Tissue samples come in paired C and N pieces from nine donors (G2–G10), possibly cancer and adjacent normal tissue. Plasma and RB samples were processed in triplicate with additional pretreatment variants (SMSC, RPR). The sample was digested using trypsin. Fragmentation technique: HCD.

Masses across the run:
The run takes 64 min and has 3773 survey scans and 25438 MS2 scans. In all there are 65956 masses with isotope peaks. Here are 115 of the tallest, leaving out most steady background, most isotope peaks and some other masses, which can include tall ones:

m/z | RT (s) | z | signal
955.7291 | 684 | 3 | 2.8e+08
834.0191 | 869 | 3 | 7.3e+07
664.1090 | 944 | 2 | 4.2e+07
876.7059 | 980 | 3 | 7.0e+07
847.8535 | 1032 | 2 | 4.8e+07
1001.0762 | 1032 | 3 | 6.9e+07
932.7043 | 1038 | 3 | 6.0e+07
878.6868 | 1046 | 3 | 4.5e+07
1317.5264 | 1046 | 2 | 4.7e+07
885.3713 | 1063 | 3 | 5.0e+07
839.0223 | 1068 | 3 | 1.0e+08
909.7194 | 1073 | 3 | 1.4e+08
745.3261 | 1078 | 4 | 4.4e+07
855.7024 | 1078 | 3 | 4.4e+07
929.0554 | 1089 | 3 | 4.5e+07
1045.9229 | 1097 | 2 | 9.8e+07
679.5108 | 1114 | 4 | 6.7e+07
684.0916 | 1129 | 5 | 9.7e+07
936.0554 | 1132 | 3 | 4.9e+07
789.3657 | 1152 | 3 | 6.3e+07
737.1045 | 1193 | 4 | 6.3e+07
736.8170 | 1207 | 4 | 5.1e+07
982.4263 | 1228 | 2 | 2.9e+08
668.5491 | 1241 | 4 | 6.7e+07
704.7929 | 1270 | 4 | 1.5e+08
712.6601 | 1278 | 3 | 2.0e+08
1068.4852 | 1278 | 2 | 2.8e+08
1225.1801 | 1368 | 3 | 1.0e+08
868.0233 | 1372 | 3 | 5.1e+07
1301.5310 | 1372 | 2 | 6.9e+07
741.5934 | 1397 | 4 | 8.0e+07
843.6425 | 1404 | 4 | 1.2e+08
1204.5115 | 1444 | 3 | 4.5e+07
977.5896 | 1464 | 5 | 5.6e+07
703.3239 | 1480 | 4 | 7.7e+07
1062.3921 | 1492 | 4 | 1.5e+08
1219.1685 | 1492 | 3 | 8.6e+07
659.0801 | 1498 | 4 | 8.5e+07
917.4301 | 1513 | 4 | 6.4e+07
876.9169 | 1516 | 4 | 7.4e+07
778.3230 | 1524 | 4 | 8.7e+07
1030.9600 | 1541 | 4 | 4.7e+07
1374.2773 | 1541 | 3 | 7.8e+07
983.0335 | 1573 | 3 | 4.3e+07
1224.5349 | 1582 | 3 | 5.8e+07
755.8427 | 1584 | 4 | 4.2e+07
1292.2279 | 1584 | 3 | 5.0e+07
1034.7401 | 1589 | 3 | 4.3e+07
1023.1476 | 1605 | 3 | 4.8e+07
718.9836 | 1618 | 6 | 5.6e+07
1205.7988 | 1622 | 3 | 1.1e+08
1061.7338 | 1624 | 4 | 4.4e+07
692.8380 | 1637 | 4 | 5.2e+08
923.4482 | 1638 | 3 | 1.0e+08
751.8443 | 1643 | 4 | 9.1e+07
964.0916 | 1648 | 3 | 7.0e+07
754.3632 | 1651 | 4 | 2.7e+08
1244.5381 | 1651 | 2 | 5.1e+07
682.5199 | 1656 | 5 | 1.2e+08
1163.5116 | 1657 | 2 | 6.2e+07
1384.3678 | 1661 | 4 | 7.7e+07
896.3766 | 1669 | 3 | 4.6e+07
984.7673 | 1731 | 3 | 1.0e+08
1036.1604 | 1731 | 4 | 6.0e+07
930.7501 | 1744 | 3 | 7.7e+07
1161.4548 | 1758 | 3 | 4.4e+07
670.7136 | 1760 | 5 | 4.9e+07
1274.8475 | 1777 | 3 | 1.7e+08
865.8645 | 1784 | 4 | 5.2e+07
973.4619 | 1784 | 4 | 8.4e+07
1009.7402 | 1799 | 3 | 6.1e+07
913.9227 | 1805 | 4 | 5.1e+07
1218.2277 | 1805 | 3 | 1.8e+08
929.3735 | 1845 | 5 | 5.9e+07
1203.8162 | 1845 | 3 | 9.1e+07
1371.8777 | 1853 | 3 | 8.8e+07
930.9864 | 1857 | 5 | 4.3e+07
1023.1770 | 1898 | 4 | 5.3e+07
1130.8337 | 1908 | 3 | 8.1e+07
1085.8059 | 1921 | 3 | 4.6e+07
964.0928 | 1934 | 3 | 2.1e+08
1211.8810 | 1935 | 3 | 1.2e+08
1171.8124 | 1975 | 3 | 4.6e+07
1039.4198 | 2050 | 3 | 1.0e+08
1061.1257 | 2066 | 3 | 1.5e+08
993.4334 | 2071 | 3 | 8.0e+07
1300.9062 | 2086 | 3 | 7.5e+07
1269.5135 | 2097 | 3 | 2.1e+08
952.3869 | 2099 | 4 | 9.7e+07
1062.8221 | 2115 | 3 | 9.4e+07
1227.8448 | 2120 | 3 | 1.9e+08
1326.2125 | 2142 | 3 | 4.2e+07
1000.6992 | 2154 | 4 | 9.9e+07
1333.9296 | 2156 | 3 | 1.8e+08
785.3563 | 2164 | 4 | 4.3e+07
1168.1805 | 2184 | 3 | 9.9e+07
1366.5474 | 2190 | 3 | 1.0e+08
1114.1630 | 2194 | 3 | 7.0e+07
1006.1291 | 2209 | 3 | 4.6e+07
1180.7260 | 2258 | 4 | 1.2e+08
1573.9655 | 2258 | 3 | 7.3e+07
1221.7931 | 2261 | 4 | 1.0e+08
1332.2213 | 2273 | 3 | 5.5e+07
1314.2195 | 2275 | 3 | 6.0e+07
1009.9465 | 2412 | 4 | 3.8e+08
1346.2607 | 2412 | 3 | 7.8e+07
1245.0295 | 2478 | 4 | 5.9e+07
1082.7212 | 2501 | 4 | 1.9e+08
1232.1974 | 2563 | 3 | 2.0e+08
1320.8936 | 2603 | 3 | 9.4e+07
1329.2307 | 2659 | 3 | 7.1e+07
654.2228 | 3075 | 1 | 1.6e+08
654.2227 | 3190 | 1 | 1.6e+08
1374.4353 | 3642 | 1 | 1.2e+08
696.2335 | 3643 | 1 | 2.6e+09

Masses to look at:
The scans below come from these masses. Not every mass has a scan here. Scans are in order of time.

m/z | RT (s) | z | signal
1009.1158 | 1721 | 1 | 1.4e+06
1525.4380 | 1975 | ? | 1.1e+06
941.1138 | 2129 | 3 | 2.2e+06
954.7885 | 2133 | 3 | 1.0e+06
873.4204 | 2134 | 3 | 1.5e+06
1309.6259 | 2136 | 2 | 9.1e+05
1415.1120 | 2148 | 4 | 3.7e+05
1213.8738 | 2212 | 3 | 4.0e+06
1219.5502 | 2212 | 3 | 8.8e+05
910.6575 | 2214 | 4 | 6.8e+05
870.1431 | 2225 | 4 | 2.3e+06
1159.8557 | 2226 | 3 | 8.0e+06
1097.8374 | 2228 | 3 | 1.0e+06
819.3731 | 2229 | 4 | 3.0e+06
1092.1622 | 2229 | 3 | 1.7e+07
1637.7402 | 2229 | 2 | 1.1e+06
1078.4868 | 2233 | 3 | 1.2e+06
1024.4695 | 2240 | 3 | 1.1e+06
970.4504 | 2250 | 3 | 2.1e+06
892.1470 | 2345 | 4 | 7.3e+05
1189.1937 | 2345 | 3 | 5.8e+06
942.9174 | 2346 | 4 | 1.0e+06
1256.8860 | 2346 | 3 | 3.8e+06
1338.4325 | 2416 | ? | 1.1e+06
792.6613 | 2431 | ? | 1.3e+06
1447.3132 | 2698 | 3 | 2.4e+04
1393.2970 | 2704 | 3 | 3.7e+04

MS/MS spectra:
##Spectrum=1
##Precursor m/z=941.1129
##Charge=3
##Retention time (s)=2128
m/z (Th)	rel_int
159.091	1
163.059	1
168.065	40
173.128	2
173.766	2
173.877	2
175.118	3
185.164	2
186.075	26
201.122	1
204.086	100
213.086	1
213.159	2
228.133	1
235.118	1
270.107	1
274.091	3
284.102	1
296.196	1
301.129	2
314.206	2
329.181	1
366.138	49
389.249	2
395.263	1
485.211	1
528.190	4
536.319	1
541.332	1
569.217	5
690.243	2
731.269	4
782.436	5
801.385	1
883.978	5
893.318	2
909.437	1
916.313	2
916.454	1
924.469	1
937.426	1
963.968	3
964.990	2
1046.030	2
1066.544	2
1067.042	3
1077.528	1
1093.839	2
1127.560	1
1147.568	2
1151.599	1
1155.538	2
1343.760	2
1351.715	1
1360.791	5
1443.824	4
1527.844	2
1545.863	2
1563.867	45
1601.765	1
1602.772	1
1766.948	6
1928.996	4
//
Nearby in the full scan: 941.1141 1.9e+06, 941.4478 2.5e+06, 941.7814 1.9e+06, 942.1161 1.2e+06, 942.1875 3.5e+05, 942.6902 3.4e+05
Suggested sequence: VITVQVAN[Glycan:HexNAc4Hex4]FTLR
Confidence in the match: 0.90
Next best: none
Annotated peaks: oxonium HexNAc-2H2O 168.065, internal TV-28 173.128, y1 175.118, a2 185.164, oxonium HexNAc-H2O 186.075, internal TV 201.122, oxonium HexNAc 204.086, b2 213.159, internal VQ 228.133, b3-18 296.196, b3 314.206, internal TVQ 329.181, oxonium HexHexNAc 366.138, y3 389.249, b4-18 395.263, oxonium Hex2HexNAc 528.190, y4 536.319, b5 541.332, Y1^2+ 782.436, Y2^2+ 883.978, Y4^2+ 1046.030, Y0 1360.791, Y1 1563.867, Y2 1766.948, Y3 1928.996

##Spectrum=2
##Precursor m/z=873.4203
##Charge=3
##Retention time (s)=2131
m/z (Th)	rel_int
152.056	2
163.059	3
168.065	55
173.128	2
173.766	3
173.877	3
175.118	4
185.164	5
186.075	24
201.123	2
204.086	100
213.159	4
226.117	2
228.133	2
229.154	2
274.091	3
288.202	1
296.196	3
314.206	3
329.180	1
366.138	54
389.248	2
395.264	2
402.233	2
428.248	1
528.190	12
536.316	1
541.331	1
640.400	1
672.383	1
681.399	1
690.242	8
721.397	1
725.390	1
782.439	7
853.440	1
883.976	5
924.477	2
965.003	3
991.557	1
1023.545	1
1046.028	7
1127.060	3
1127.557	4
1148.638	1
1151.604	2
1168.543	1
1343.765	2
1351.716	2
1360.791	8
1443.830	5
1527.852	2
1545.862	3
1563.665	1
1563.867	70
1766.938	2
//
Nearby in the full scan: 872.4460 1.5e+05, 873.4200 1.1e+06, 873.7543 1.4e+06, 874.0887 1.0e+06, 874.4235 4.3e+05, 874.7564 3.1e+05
Suggested sequence: VITVQVAN[Glycan:HexNAc3Hex4]FTLR
Confidence in the match: 0.90
Next best: none
Annotated peaks: oxonium HexNAc-2H2O 168.065, internal TV-28 173.128, y1 175.118, a2 185.164, oxonium HexNAc-H2O 186.075, internal TV 201.123, oxonium HexNAc 204.086, b2 213.159, internal VQ 228.133, y2 288.202, b3-18 296.196, b3 314.206, internal TVQ 329.180, oxonium HexHexNAc 366.138, y3 389.248, b4-18 395.264, internal TVQV 428.248, oxonium Hex2HexNAc 528.190, y4 536.316, b5 541.331, b6 640.400, y6 721.397, Y1^2+ 782.439, Y2^2+ 883.976, Y3^2+ 965.003, Y4^2+ 1046.028, Y5^2+ 1127.060, Y5^2+ M+1 1127.557, y10 1148.638, Y0 1360.791, Y1 1563.867, Y2 1766.938

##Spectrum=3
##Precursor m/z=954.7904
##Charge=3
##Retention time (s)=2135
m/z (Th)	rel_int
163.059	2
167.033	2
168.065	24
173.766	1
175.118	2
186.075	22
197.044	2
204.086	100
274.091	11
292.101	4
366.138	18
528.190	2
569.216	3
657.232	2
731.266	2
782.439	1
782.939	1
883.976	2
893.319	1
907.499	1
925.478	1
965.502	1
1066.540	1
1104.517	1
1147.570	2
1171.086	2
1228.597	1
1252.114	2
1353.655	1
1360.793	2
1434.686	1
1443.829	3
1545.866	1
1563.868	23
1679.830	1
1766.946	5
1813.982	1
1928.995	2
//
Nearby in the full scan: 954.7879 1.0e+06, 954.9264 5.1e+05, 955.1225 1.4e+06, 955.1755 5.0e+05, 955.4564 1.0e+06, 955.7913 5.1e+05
Suggested sequence: no peptide assigned

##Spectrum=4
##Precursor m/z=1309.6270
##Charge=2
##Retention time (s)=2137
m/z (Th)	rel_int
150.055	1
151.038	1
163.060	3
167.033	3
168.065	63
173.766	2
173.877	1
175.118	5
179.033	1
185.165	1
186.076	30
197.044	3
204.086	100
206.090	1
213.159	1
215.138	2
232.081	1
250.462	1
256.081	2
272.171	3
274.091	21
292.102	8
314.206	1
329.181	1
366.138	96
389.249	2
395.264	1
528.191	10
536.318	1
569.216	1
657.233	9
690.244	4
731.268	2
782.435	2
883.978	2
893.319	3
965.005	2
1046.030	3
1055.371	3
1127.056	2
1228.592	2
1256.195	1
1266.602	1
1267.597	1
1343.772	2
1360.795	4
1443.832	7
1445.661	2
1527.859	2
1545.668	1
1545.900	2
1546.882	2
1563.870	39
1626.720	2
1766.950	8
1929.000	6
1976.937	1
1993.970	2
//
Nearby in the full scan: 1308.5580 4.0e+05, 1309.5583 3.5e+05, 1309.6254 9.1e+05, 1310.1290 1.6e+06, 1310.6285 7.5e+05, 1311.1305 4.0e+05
Suggested sequence: VITVQVANFTLR with an N-glycan of about 1257 Da, composition not settled
Confidence in the match: 0.90
Next best: none
Annotated peaks: oxonium HexNAc-2H2O 168.065, y1 175.118, a2 185.165, oxonium HexNAc-H2O 186.076, oxonium HexNAc 204.086, b2 213.159, internal IT 215.138, b3 314.206, internal TVQ 329.181, oxonium HexHexNAc 366.138, y3 389.249, b4-18 395.264, oxonium Hex2HexNAc 528.191, y4 536.318, Y1^2+ 782.435, Y2^2+ 883.978, Y3^2+ 965.005, Y4^2+ 1046.030, Y5^2+ 1127.056, Y0 1360.795, Y1 1563.870, Y2 1766.950, Y3 1929.000

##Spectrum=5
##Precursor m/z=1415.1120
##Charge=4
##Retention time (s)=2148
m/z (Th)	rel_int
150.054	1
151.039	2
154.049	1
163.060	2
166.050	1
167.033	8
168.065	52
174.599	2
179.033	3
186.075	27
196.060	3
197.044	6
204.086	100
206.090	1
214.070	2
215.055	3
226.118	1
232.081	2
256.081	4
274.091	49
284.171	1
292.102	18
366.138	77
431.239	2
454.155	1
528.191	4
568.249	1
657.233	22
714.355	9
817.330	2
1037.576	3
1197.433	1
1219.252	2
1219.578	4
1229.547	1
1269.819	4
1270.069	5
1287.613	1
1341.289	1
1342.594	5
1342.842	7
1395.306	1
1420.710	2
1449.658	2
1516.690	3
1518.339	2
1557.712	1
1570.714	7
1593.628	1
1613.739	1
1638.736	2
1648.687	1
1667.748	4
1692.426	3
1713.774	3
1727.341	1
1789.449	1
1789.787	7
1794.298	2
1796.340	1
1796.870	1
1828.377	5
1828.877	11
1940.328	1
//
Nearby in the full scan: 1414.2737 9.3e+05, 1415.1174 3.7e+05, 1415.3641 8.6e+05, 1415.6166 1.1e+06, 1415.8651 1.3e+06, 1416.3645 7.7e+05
Suggested sequence: unassigned

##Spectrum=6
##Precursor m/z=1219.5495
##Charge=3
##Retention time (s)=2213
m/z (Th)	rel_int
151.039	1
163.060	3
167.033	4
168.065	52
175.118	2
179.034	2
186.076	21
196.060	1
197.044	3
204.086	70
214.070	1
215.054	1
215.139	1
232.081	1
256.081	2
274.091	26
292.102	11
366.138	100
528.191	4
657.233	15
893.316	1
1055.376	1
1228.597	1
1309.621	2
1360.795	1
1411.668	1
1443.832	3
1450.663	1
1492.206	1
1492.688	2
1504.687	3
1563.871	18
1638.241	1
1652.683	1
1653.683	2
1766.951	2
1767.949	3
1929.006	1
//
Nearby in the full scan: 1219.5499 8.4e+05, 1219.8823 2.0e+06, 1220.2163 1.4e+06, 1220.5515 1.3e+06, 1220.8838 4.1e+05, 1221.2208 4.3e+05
Suggested sequence: no confident match

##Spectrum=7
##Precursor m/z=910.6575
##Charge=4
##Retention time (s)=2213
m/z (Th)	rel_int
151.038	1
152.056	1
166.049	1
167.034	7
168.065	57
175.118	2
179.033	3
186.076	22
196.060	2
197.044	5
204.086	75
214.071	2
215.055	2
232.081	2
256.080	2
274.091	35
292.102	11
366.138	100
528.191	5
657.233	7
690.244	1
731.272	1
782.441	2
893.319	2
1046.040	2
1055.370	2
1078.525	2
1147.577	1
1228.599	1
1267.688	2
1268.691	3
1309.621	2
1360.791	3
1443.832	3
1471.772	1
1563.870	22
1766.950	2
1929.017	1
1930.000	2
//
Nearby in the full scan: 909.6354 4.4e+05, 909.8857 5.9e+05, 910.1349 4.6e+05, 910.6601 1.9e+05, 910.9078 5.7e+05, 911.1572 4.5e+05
Suggested sequence: unidentified

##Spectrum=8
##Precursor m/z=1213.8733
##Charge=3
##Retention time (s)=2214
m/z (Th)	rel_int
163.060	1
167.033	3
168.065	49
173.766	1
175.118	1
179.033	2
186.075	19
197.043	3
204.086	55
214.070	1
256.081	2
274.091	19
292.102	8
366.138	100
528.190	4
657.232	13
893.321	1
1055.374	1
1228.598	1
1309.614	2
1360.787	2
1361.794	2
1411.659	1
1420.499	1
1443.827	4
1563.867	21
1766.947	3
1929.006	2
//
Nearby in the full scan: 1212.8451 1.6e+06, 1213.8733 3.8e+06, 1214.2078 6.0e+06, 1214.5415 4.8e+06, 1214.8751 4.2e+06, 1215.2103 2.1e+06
Suggested sequence: unidentified

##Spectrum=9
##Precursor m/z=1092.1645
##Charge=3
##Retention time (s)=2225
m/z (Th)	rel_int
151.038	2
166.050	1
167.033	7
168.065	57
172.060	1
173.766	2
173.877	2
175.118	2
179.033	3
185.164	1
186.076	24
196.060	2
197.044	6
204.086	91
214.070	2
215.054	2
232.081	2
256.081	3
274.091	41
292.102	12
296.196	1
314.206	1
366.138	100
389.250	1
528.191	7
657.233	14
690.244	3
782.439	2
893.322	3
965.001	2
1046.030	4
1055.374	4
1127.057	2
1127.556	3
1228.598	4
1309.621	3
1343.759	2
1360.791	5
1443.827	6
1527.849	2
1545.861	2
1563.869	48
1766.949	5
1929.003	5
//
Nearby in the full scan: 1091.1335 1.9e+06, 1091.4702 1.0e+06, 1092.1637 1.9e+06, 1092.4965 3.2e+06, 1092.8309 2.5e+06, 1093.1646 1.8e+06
Suggested sequence: VITVQVAN[Glycan:HexNAc4Hex5NeuAc1]FTLR
Confidence in the match: 0.90
Next best: none
Annotated peaks: oxonium HexNAc-2H2O 168.065, y1 175.118, a2 185.164, oxonium HexNAc-H2O 186.076, oxonium HexNAc 204.086, oxonium NeuAc-H2O 274.091, oxonium NeuAc 292.102, b3-18 296.196, b3 314.206, oxonium HexHexNAc 366.138, y3 389.250, oxonium Hex2HexNAc 528.191, oxonium HexHexNAcNeuAc 657.233, Y1^2+ 782.439, Y3^2+ 965.001, Y4^2+ 1046.030, Y5^2+ 1127.057, Y5^2+ M+1 1127.556, Y0 1360.791, Y1 1563.869, Y2 1766.949, Y3 1929.003

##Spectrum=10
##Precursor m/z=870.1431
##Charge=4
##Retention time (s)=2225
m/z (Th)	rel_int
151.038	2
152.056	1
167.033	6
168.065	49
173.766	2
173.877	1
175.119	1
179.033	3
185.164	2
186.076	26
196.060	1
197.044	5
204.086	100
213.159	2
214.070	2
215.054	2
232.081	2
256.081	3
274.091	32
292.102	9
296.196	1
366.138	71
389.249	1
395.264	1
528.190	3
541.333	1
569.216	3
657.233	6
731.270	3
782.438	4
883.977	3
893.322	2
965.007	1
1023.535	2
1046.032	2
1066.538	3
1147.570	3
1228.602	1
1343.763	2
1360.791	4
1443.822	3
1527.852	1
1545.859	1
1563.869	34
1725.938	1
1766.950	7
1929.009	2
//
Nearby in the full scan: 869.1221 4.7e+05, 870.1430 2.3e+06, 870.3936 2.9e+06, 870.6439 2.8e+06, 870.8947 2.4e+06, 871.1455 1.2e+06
Suggested sequence: VITVQVAN[Glycan:HexNAc5Hex5NeuAc1]FTLR
Confidence in the match: 0.90
Next best: none
Annotated peaks: oxonium HexNAc-2H2O 168.065, y1 175.119, a2 185.164, oxonium HexNAc-H2O 186.076, oxonium HexNAc 204.086, b2 213.159, oxonium NeuAc-H2O 274.091, oxonium NeuAc 292.102, b3-18 296.196, oxonium HexHexNAc 366.138, y3 389.249, b4-18 395.264, oxonium Hex2HexNAc 528.190, b5 541.333, oxonium HexHexNAcNeuAc 657.233, Y1^2+ 782.438, Y2^2+ 883.977, Y3^2+ 965.007, Y4^2+ 1046.032, Y0 1360.791, Y1 1563.869, Y2 1766.950, Y3 1929.009

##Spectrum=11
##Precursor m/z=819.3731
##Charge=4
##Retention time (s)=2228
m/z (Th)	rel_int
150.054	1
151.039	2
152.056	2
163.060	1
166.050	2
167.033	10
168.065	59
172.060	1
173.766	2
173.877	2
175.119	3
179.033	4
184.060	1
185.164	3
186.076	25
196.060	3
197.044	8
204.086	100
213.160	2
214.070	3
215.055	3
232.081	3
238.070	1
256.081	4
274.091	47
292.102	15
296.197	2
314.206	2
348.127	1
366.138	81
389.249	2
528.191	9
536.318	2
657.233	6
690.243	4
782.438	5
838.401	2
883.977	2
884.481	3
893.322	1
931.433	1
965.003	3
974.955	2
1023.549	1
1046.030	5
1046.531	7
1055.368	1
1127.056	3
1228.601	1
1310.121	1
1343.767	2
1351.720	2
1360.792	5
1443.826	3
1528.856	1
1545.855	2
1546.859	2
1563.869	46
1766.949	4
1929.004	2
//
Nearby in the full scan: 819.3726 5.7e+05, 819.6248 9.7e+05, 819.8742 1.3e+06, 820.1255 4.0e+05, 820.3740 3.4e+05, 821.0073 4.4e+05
Suggested sequence: VITVQVAN[Glycan:HexNAc4Hex5NeuAc1]FTLR
Confidence in the match: 0.90
Next best: none
Annotated peaks: oxonium HexNAc-2H2O 168.065, y1 175.119, a2 185.164, oxonium HexNAc-H2O 186.076, oxonium HexNAc 204.086, b2 213.160, oxonium NeuAc-H2O 274.091, oxonium NeuAc 292.102, b3-18 296.197, b3 314.206, oxonium HexHexNAc 366.138, y3 389.249, oxonium Hex2HexNAc 528.191, y4 536.318, oxonium HexHexNAcNeuAc 657.233, Y1^2+ 782.438, Y2^2+ 883.977, Y2^2+ M+1 884.481, Y3^2+ 965.003, Y4^2+ 1046.030, Y4^2+ M+1 1046.531, Y5^2+ 1127.056, Y0 1360.792, Y1 1563.869, Y2 1766.949, Y3 1929.004

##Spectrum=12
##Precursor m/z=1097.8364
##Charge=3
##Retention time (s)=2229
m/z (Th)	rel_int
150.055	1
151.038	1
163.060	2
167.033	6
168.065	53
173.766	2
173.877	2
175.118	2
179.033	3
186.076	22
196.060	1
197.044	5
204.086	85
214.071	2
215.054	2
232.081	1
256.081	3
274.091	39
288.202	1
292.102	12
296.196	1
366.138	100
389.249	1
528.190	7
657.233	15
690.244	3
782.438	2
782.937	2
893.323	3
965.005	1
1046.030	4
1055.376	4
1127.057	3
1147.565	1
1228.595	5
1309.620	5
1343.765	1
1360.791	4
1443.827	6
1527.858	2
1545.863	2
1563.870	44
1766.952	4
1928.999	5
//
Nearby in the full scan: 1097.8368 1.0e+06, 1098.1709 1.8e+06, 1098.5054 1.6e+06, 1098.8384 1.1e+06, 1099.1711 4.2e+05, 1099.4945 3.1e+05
Suggested sequence: VITVQVANFTLR plus an N-glycan near 1931 Da; its composition is open
Confidence in the match: 0.90
Next best: none
Annotated peaks: oxonium HexNAc-2H2O 168.065, y1 175.118, oxonium HexNAc-H2O 186.076, oxonium HexNAc 204.086, y2 288.202, b3-18 296.196, oxonium HexHexNAc 366.138, y3 389.249, oxonium Hex2HexNAc 528.190, Y1^2+ 782.438, Y1^2+ M+1 782.937, Y3^2+ 965.005, Y4^2+ 1046.030, Y5^2+ 1127.057, Y0 1360.791, Y1 1563.870, Y2 1766.952, Y3 1928.999

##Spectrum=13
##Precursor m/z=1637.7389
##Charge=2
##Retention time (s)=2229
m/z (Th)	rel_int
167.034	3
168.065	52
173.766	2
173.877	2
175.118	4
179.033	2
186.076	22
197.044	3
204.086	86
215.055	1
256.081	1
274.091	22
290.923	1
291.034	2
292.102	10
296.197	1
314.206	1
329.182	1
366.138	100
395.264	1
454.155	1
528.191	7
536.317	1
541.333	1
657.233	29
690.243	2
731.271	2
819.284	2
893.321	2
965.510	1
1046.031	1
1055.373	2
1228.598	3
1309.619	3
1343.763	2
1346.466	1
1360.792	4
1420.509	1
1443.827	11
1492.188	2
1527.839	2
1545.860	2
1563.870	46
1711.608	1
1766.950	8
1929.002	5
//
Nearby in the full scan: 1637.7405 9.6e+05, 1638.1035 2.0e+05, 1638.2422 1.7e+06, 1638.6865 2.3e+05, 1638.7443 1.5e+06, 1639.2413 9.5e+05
Suggested sequence: VITVQVAN[Glycan:HexNAc4Hex5NeuAc1]FTLR
Confidence in the match: 0.90
Next best: none
Annotated peaks: oxonium HexNAc-2H2O 168.065, y1 175.118, oxonium HexNAc-H2O 186.076, oxonium HexNAc 204.086, oxonium NeuAc-H2O 274.091, oxonium NeuAc 292.102, b3-18 296.197, b3 314.206, internal TVQ 329.182, oxonium HexHexNAc 366.138, b4-18 395.264, oxonium Hex2HexNAc 528.191, y4 536.317, b5 541.333, oxonium HexHexNAcNeuAc 657.233, Y4^2+ 1046.031, Y0 1360.792, Y1 1563.870, Y2 1766.950, Y3 1929.002

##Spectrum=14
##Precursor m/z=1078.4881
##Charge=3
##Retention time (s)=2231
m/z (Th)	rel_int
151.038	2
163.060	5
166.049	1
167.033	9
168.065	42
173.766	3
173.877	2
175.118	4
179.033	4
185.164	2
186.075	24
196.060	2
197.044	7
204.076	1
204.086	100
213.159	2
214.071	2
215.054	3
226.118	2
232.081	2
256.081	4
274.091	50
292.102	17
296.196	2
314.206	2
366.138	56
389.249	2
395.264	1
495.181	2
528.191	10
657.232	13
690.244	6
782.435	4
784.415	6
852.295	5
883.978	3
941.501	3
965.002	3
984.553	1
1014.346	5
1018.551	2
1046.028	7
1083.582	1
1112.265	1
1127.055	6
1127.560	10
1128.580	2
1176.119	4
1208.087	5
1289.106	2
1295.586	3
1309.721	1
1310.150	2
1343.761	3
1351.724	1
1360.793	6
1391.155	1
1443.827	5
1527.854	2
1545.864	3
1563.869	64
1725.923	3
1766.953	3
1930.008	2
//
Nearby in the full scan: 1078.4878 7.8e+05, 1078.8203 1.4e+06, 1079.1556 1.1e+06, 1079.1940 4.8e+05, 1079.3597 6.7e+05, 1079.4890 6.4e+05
Suggested sequence: VITVQVAN[Glycan:HexNAc3Hex6NeuAc1]FTLR
Confidence in the match: 0.90
Next best: none
Annotated peaks: oxonium HexNAc-2H2O 168.065, y1 175.118, a2 185.164, oxonium HexNAc-H2O 186.075, oxonium HexNAc 204.086, b2 213.159, oxonium NeuAc-H2O 274.091, oxonium NeuAc 292.102, b3-18 296.196, b3 314.206, oxonium HexHexNAc 366.138, y3 389.249, b4-18 395.264, oxonium Hex2HexNAc 528.191, oxonium HexHexNAcNeuAc 657.232, Y1^2+ 782.435, Y2^2+ 883.978, Y3^2+ 965.002, Y4^2+ 1046.028, Y5^2+ 1127.055, Y5^2+ M+1 1127.560, Y0 1360.793, Y1 1563.869, Y2 1766.953

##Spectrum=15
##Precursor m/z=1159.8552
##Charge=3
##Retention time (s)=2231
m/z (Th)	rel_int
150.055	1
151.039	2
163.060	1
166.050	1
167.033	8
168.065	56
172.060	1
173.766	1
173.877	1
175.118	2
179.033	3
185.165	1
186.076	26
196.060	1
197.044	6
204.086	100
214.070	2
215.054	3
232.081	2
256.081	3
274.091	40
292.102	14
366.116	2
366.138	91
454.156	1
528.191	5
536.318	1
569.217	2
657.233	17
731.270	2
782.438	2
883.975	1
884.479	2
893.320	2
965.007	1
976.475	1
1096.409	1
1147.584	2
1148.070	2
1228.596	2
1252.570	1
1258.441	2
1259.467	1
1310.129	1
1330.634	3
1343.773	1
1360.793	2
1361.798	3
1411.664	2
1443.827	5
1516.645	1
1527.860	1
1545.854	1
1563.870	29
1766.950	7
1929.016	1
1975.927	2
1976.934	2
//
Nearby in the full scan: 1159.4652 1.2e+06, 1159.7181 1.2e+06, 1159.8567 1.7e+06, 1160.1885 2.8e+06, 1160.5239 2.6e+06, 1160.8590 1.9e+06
Suggested sequence: unknown

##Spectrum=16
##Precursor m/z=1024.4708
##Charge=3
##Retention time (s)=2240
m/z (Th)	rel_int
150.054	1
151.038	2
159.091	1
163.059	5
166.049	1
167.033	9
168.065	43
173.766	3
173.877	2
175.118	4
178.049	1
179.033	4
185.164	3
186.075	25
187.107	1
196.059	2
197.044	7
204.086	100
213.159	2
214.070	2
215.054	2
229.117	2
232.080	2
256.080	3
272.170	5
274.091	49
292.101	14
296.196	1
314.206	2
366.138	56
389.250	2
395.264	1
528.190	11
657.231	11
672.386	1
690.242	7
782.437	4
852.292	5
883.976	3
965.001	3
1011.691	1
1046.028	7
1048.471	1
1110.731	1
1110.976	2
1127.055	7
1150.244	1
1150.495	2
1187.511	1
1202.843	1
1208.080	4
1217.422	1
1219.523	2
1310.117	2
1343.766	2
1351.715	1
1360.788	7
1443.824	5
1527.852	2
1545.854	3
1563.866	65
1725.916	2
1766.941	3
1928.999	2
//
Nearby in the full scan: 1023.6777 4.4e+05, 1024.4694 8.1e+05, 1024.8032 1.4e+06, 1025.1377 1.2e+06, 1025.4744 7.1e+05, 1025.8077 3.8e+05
Suggested sequence: VITVQVAN[Glycan:HexNAc3Hex5NeuAc1]FTLR
Confidence in the match: 0.90
Next best: none
Annotated peaks: oxonium HexNAc-2H2O 168.065, y1 175.118, a2 185.164, oxonium HexNAc-H2O 186.075, oxonium HexNAc 204.086, b2 213.159, oxonium NeuAc-H2O 274.091, oxonium NeuAc 292.101, b3-18 296.196, b3 314.206, oxonium HexHexNAc 366.138, y3 389.250, b4-18 395.264, oxonium Hex2HexNAc 528.190, oxonium HexHexNAcNeuAc 657.231, Y1^2+ 782.437, Y2^2+ 883.976, Y3^2+ 965.001, Y4^2+ 1046.028, Y5^2+ 1127.055, Y0 1360.788, Y1 1563.866, Y2 1766.941, Y3 1928.999

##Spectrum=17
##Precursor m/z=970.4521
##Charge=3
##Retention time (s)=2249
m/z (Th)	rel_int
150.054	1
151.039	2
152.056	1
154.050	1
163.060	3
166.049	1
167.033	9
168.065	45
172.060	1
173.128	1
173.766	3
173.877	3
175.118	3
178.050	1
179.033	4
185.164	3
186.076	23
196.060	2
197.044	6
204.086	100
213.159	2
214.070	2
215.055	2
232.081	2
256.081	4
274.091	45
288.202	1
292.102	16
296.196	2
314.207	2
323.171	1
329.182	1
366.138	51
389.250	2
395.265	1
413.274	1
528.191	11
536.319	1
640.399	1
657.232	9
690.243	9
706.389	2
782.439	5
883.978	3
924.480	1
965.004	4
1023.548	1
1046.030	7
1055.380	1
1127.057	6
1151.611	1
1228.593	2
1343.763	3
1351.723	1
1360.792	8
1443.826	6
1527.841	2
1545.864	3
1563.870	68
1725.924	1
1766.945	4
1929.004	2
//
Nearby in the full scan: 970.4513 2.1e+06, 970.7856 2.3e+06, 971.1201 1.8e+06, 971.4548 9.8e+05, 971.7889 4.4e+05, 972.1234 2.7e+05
Suggested sequence: VITVQVAN[Glycan:HexNAc3Hex4NeuAc1]FTLR
Confidence in the match: 0.90
Next best: none
Annotated peaks: oxonium HexNAc-2H2O 168.065, y1 175.118, a2 185.164, oxonium HexNAc-H2O 186.076, oxonium HexNAc 204.086, b2 213.159, oxonium NeuAc-H2O 274.091, y2 288.202, oxonium NeuAc 292.102, b3-18 296.196, b3 314.207, internal TVQ 329.182, oxonium HexHexNAc 366.138, y3 389.250, b4-18 395.265, b4 413.274, oxonium Hex2HexNAc 528.191, y4 536.319, b6 640.399, oxonium HexHexNAcNeuAc 657.232, Y1^2+ 782.439, Y2^2+ 883.978, Y3^2+ 965.004, Y4^2+ 1046.030, Y5^2+ 1127.057, Y0 1360.792, Y1 1563.870, Y2 1766.945, Y3 1929.004

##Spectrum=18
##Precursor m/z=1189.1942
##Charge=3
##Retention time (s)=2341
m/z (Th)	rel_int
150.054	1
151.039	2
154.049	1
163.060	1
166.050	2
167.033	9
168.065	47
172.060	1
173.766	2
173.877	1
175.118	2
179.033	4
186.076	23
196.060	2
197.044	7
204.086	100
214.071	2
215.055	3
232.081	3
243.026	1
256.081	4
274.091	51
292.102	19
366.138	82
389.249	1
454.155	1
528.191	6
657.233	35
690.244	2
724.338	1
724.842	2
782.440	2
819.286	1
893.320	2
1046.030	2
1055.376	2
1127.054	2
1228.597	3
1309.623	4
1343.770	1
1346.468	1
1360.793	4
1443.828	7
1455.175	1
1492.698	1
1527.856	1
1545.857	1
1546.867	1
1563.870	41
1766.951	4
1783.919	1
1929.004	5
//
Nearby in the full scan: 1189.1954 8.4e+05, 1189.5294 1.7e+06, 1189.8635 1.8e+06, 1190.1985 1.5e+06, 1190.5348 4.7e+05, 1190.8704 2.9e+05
Suggested sequence: none found

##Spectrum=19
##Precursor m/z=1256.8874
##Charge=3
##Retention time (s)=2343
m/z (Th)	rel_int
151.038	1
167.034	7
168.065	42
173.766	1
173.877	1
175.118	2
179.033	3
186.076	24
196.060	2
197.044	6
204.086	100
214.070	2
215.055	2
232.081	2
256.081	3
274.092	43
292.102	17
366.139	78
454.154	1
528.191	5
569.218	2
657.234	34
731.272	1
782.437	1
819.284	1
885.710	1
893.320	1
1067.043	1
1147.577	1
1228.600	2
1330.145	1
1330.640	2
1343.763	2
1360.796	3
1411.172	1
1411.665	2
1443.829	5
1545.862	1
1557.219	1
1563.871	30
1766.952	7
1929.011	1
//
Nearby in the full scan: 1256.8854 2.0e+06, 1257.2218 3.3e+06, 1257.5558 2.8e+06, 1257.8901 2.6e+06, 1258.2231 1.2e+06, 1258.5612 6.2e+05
Suggested sequence: no reliable match

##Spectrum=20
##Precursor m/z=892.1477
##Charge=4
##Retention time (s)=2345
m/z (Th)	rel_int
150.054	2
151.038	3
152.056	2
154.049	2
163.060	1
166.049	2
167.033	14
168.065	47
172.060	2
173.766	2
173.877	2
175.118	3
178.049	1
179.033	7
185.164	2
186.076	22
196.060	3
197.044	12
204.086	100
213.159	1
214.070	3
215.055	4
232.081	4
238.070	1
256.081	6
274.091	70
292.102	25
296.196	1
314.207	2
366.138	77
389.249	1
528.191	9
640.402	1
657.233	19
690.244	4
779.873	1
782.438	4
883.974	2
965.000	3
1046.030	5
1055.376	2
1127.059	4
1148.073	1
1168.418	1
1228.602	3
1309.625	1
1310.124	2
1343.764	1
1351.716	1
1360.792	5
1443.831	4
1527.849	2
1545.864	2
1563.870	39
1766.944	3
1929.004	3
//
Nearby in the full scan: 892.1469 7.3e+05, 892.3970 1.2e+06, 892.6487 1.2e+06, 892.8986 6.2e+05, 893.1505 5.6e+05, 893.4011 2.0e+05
Suggested sequence: VITVQVAN[Glycan:HexNAc4Hex5NeuAc2]FTLR
Confidence in the match: 0.90
Next best: none
Annotated peaks: oxonium HexNAc-2H2O 168.065, y1 175.118, a2 185.164, oxonium HexNAc-H2O 186.076, oxonium HexNAc 204.086, b2 213.159, oxonium NeuAc-H2O 274.091, oxonium NeuAc 292.102, b3-18 296.196, b3 314.207, oxonium HexHexNAc 366.138, y3 389.249, oxonium Hex2HexNAc 528.191, b6 640.402, oxonium HexHexNAcNeuAc 657.233, Y1^2+ 782.438, Y2^2+ 883.974, Y3^2+ 965.000, Y4^2+ 1046.030, Y5^2+ 1127.059, Y0 1360.792, Y1 1563.870, Y2 1766.944, Y3 1929.004

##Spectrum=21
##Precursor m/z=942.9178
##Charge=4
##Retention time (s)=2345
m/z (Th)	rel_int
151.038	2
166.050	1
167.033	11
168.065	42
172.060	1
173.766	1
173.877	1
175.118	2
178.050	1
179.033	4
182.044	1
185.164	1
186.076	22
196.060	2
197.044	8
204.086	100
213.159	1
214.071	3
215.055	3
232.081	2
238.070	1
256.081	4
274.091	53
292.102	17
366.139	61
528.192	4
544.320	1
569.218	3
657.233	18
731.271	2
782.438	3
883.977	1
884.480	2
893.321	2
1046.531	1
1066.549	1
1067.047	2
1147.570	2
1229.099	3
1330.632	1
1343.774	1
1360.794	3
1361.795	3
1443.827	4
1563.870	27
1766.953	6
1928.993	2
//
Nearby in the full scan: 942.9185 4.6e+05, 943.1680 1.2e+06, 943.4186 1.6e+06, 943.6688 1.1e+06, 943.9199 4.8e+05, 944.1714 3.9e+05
Suggested sequence: no confident match

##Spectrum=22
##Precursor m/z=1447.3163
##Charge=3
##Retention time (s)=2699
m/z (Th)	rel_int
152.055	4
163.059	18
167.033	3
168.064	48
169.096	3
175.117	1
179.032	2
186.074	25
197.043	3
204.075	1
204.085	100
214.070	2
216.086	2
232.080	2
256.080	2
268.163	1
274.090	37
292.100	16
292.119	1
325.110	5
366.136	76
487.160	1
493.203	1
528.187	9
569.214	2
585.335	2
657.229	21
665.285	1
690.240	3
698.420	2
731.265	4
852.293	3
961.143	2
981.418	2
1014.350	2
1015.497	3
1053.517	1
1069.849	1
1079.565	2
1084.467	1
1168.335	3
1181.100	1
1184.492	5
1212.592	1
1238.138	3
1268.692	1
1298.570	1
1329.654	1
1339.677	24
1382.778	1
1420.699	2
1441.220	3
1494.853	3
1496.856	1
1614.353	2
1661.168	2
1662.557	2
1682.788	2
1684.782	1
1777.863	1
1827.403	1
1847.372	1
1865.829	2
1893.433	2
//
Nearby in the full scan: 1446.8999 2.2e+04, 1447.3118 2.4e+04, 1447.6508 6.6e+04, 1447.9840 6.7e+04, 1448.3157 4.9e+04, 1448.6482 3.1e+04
Suggested sequence: GLFPAVLNLASNALITTNATC[Carbamidomethyl]GEK carrying about 1865 Da of N-glycan of unsettled composition
Confidence in the match: 0.90
Next best: none
Annotated peaks: oxonium HexNAc-2H2O 168.064, internal PA 169.096, oxonium HexNAc-H2O 186.074, oxonium HexNAc 204.085, internal PAV 268.163, oxonium HexHexNAc 366.136, y4 493.203, oxonium Hex2HexNAc 528.187, b6 585.335, y6 665.285, b7 698.420, Y2^3+ 961.143, y9 981.418, y21^2+ 1079.565, Y0^2+ 1238.138, b13 1268.692, Y1^2+ 1339.677, Y2^2+ 1441.220, b15 1494.853, y17 1777.863

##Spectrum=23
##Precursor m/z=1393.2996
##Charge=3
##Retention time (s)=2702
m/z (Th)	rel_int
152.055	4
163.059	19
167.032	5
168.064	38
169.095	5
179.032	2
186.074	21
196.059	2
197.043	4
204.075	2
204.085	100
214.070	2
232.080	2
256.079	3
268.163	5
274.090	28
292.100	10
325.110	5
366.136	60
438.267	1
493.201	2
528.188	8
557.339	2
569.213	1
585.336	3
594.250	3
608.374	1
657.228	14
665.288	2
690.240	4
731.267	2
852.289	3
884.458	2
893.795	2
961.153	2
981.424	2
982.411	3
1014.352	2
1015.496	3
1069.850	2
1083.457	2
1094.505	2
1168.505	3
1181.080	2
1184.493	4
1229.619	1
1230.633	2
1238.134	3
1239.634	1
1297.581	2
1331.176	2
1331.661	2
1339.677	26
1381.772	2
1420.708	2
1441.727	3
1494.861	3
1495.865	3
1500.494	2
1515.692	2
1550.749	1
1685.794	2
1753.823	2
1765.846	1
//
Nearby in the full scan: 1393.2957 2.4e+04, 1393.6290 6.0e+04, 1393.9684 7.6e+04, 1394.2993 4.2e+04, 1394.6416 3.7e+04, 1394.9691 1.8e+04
Suggested sequence: GLFPAVLNLASNALITTNATC[Carbamidomethyl]GEK plus an N-glycan near 1703 Da; its composition is open
Confidence in the match: 0.90
Next best: none
Annotated peaks: oxonium HexNAc-2H2O 168.064, internal PA 169.095, oxonium HexNAc-H2O 186.074, oxonium HexNAc 204.085, internal PAV 268.163, oxonium HexHexNAc 366.136, y4 493.201, oxonium Hex2HexNAc 528.188, a6 557.339, b6 585.336, y5 594.250, internal PAVLNL 608.374, y6 665.288, Y2^3+ 961.153, y9 981.424, y10 1094.505, Y0^2+ 1238.134, Y1^2+ 1339.677, b14 1381.772, b15 1494.861, b15 M+1 1495.865, y15 1550.749

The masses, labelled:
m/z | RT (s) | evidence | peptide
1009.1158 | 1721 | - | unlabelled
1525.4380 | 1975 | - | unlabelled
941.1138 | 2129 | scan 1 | VITVQVAN[Glycan:HexNAc4Hex4]FTLR
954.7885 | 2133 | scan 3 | unlabelled
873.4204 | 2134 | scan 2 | VITVQVAN[Glycan:HexNAc3Hex4]FTLR
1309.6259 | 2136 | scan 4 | VITVQVANFTLR carrying about 1257 Da of N-glycan of unsettled composition
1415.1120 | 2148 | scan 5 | unlabelled
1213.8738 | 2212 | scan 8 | unlabelled
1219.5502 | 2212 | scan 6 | unlabelled
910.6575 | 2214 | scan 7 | unlabelled
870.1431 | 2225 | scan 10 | VITVQVAN[Glycan:HexNAc5Hex5NeuAc1]FTLR
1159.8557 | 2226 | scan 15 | unlabelled
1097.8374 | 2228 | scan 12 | VITVQVANFTLR carrying about 1931 Da of N-glycan of unsettled composition
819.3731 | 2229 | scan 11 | VITVQVAN[Glycan:HexNAc4Hex5NeuAc1]FTLR
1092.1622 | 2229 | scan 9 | VITVQVAN[Glycan:HexNAc4Hex5NeuAc1]FTLR
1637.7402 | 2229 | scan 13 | VITVQVAN[Glycan:HexNAc4Hex5NeuAc1]FTLR
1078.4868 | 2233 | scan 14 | VITVQVAN[Glycan:HexNAc3Hex6NeuAc1]FTLR
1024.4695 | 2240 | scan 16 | VITVQVAN[Glycan:HexNAc3Hex5NeuAc1]FTLR
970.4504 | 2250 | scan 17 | VITVQVAN[Glycan:HexNAc3Hex4NeuAc1]FTLR
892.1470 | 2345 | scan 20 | VITVQVAN[Glycan:HexNAc4Hex5NeuAc2]FTLR
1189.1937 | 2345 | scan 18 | unlabelled
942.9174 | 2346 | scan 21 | unlabelled
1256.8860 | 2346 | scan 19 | unlabelled
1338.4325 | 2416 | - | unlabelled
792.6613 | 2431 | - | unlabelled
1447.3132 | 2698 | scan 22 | GLFPAVLNLASNALITTNATC[Carbamidomethyl]GEK, glycosylated (about 1865 Da of glycan, composition uncertain)
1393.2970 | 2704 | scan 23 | GLFPAVLNLASNALITTNATC[Carbamidomethyl]GEK carrying about 1703 Da of N-glycan of unsettled composition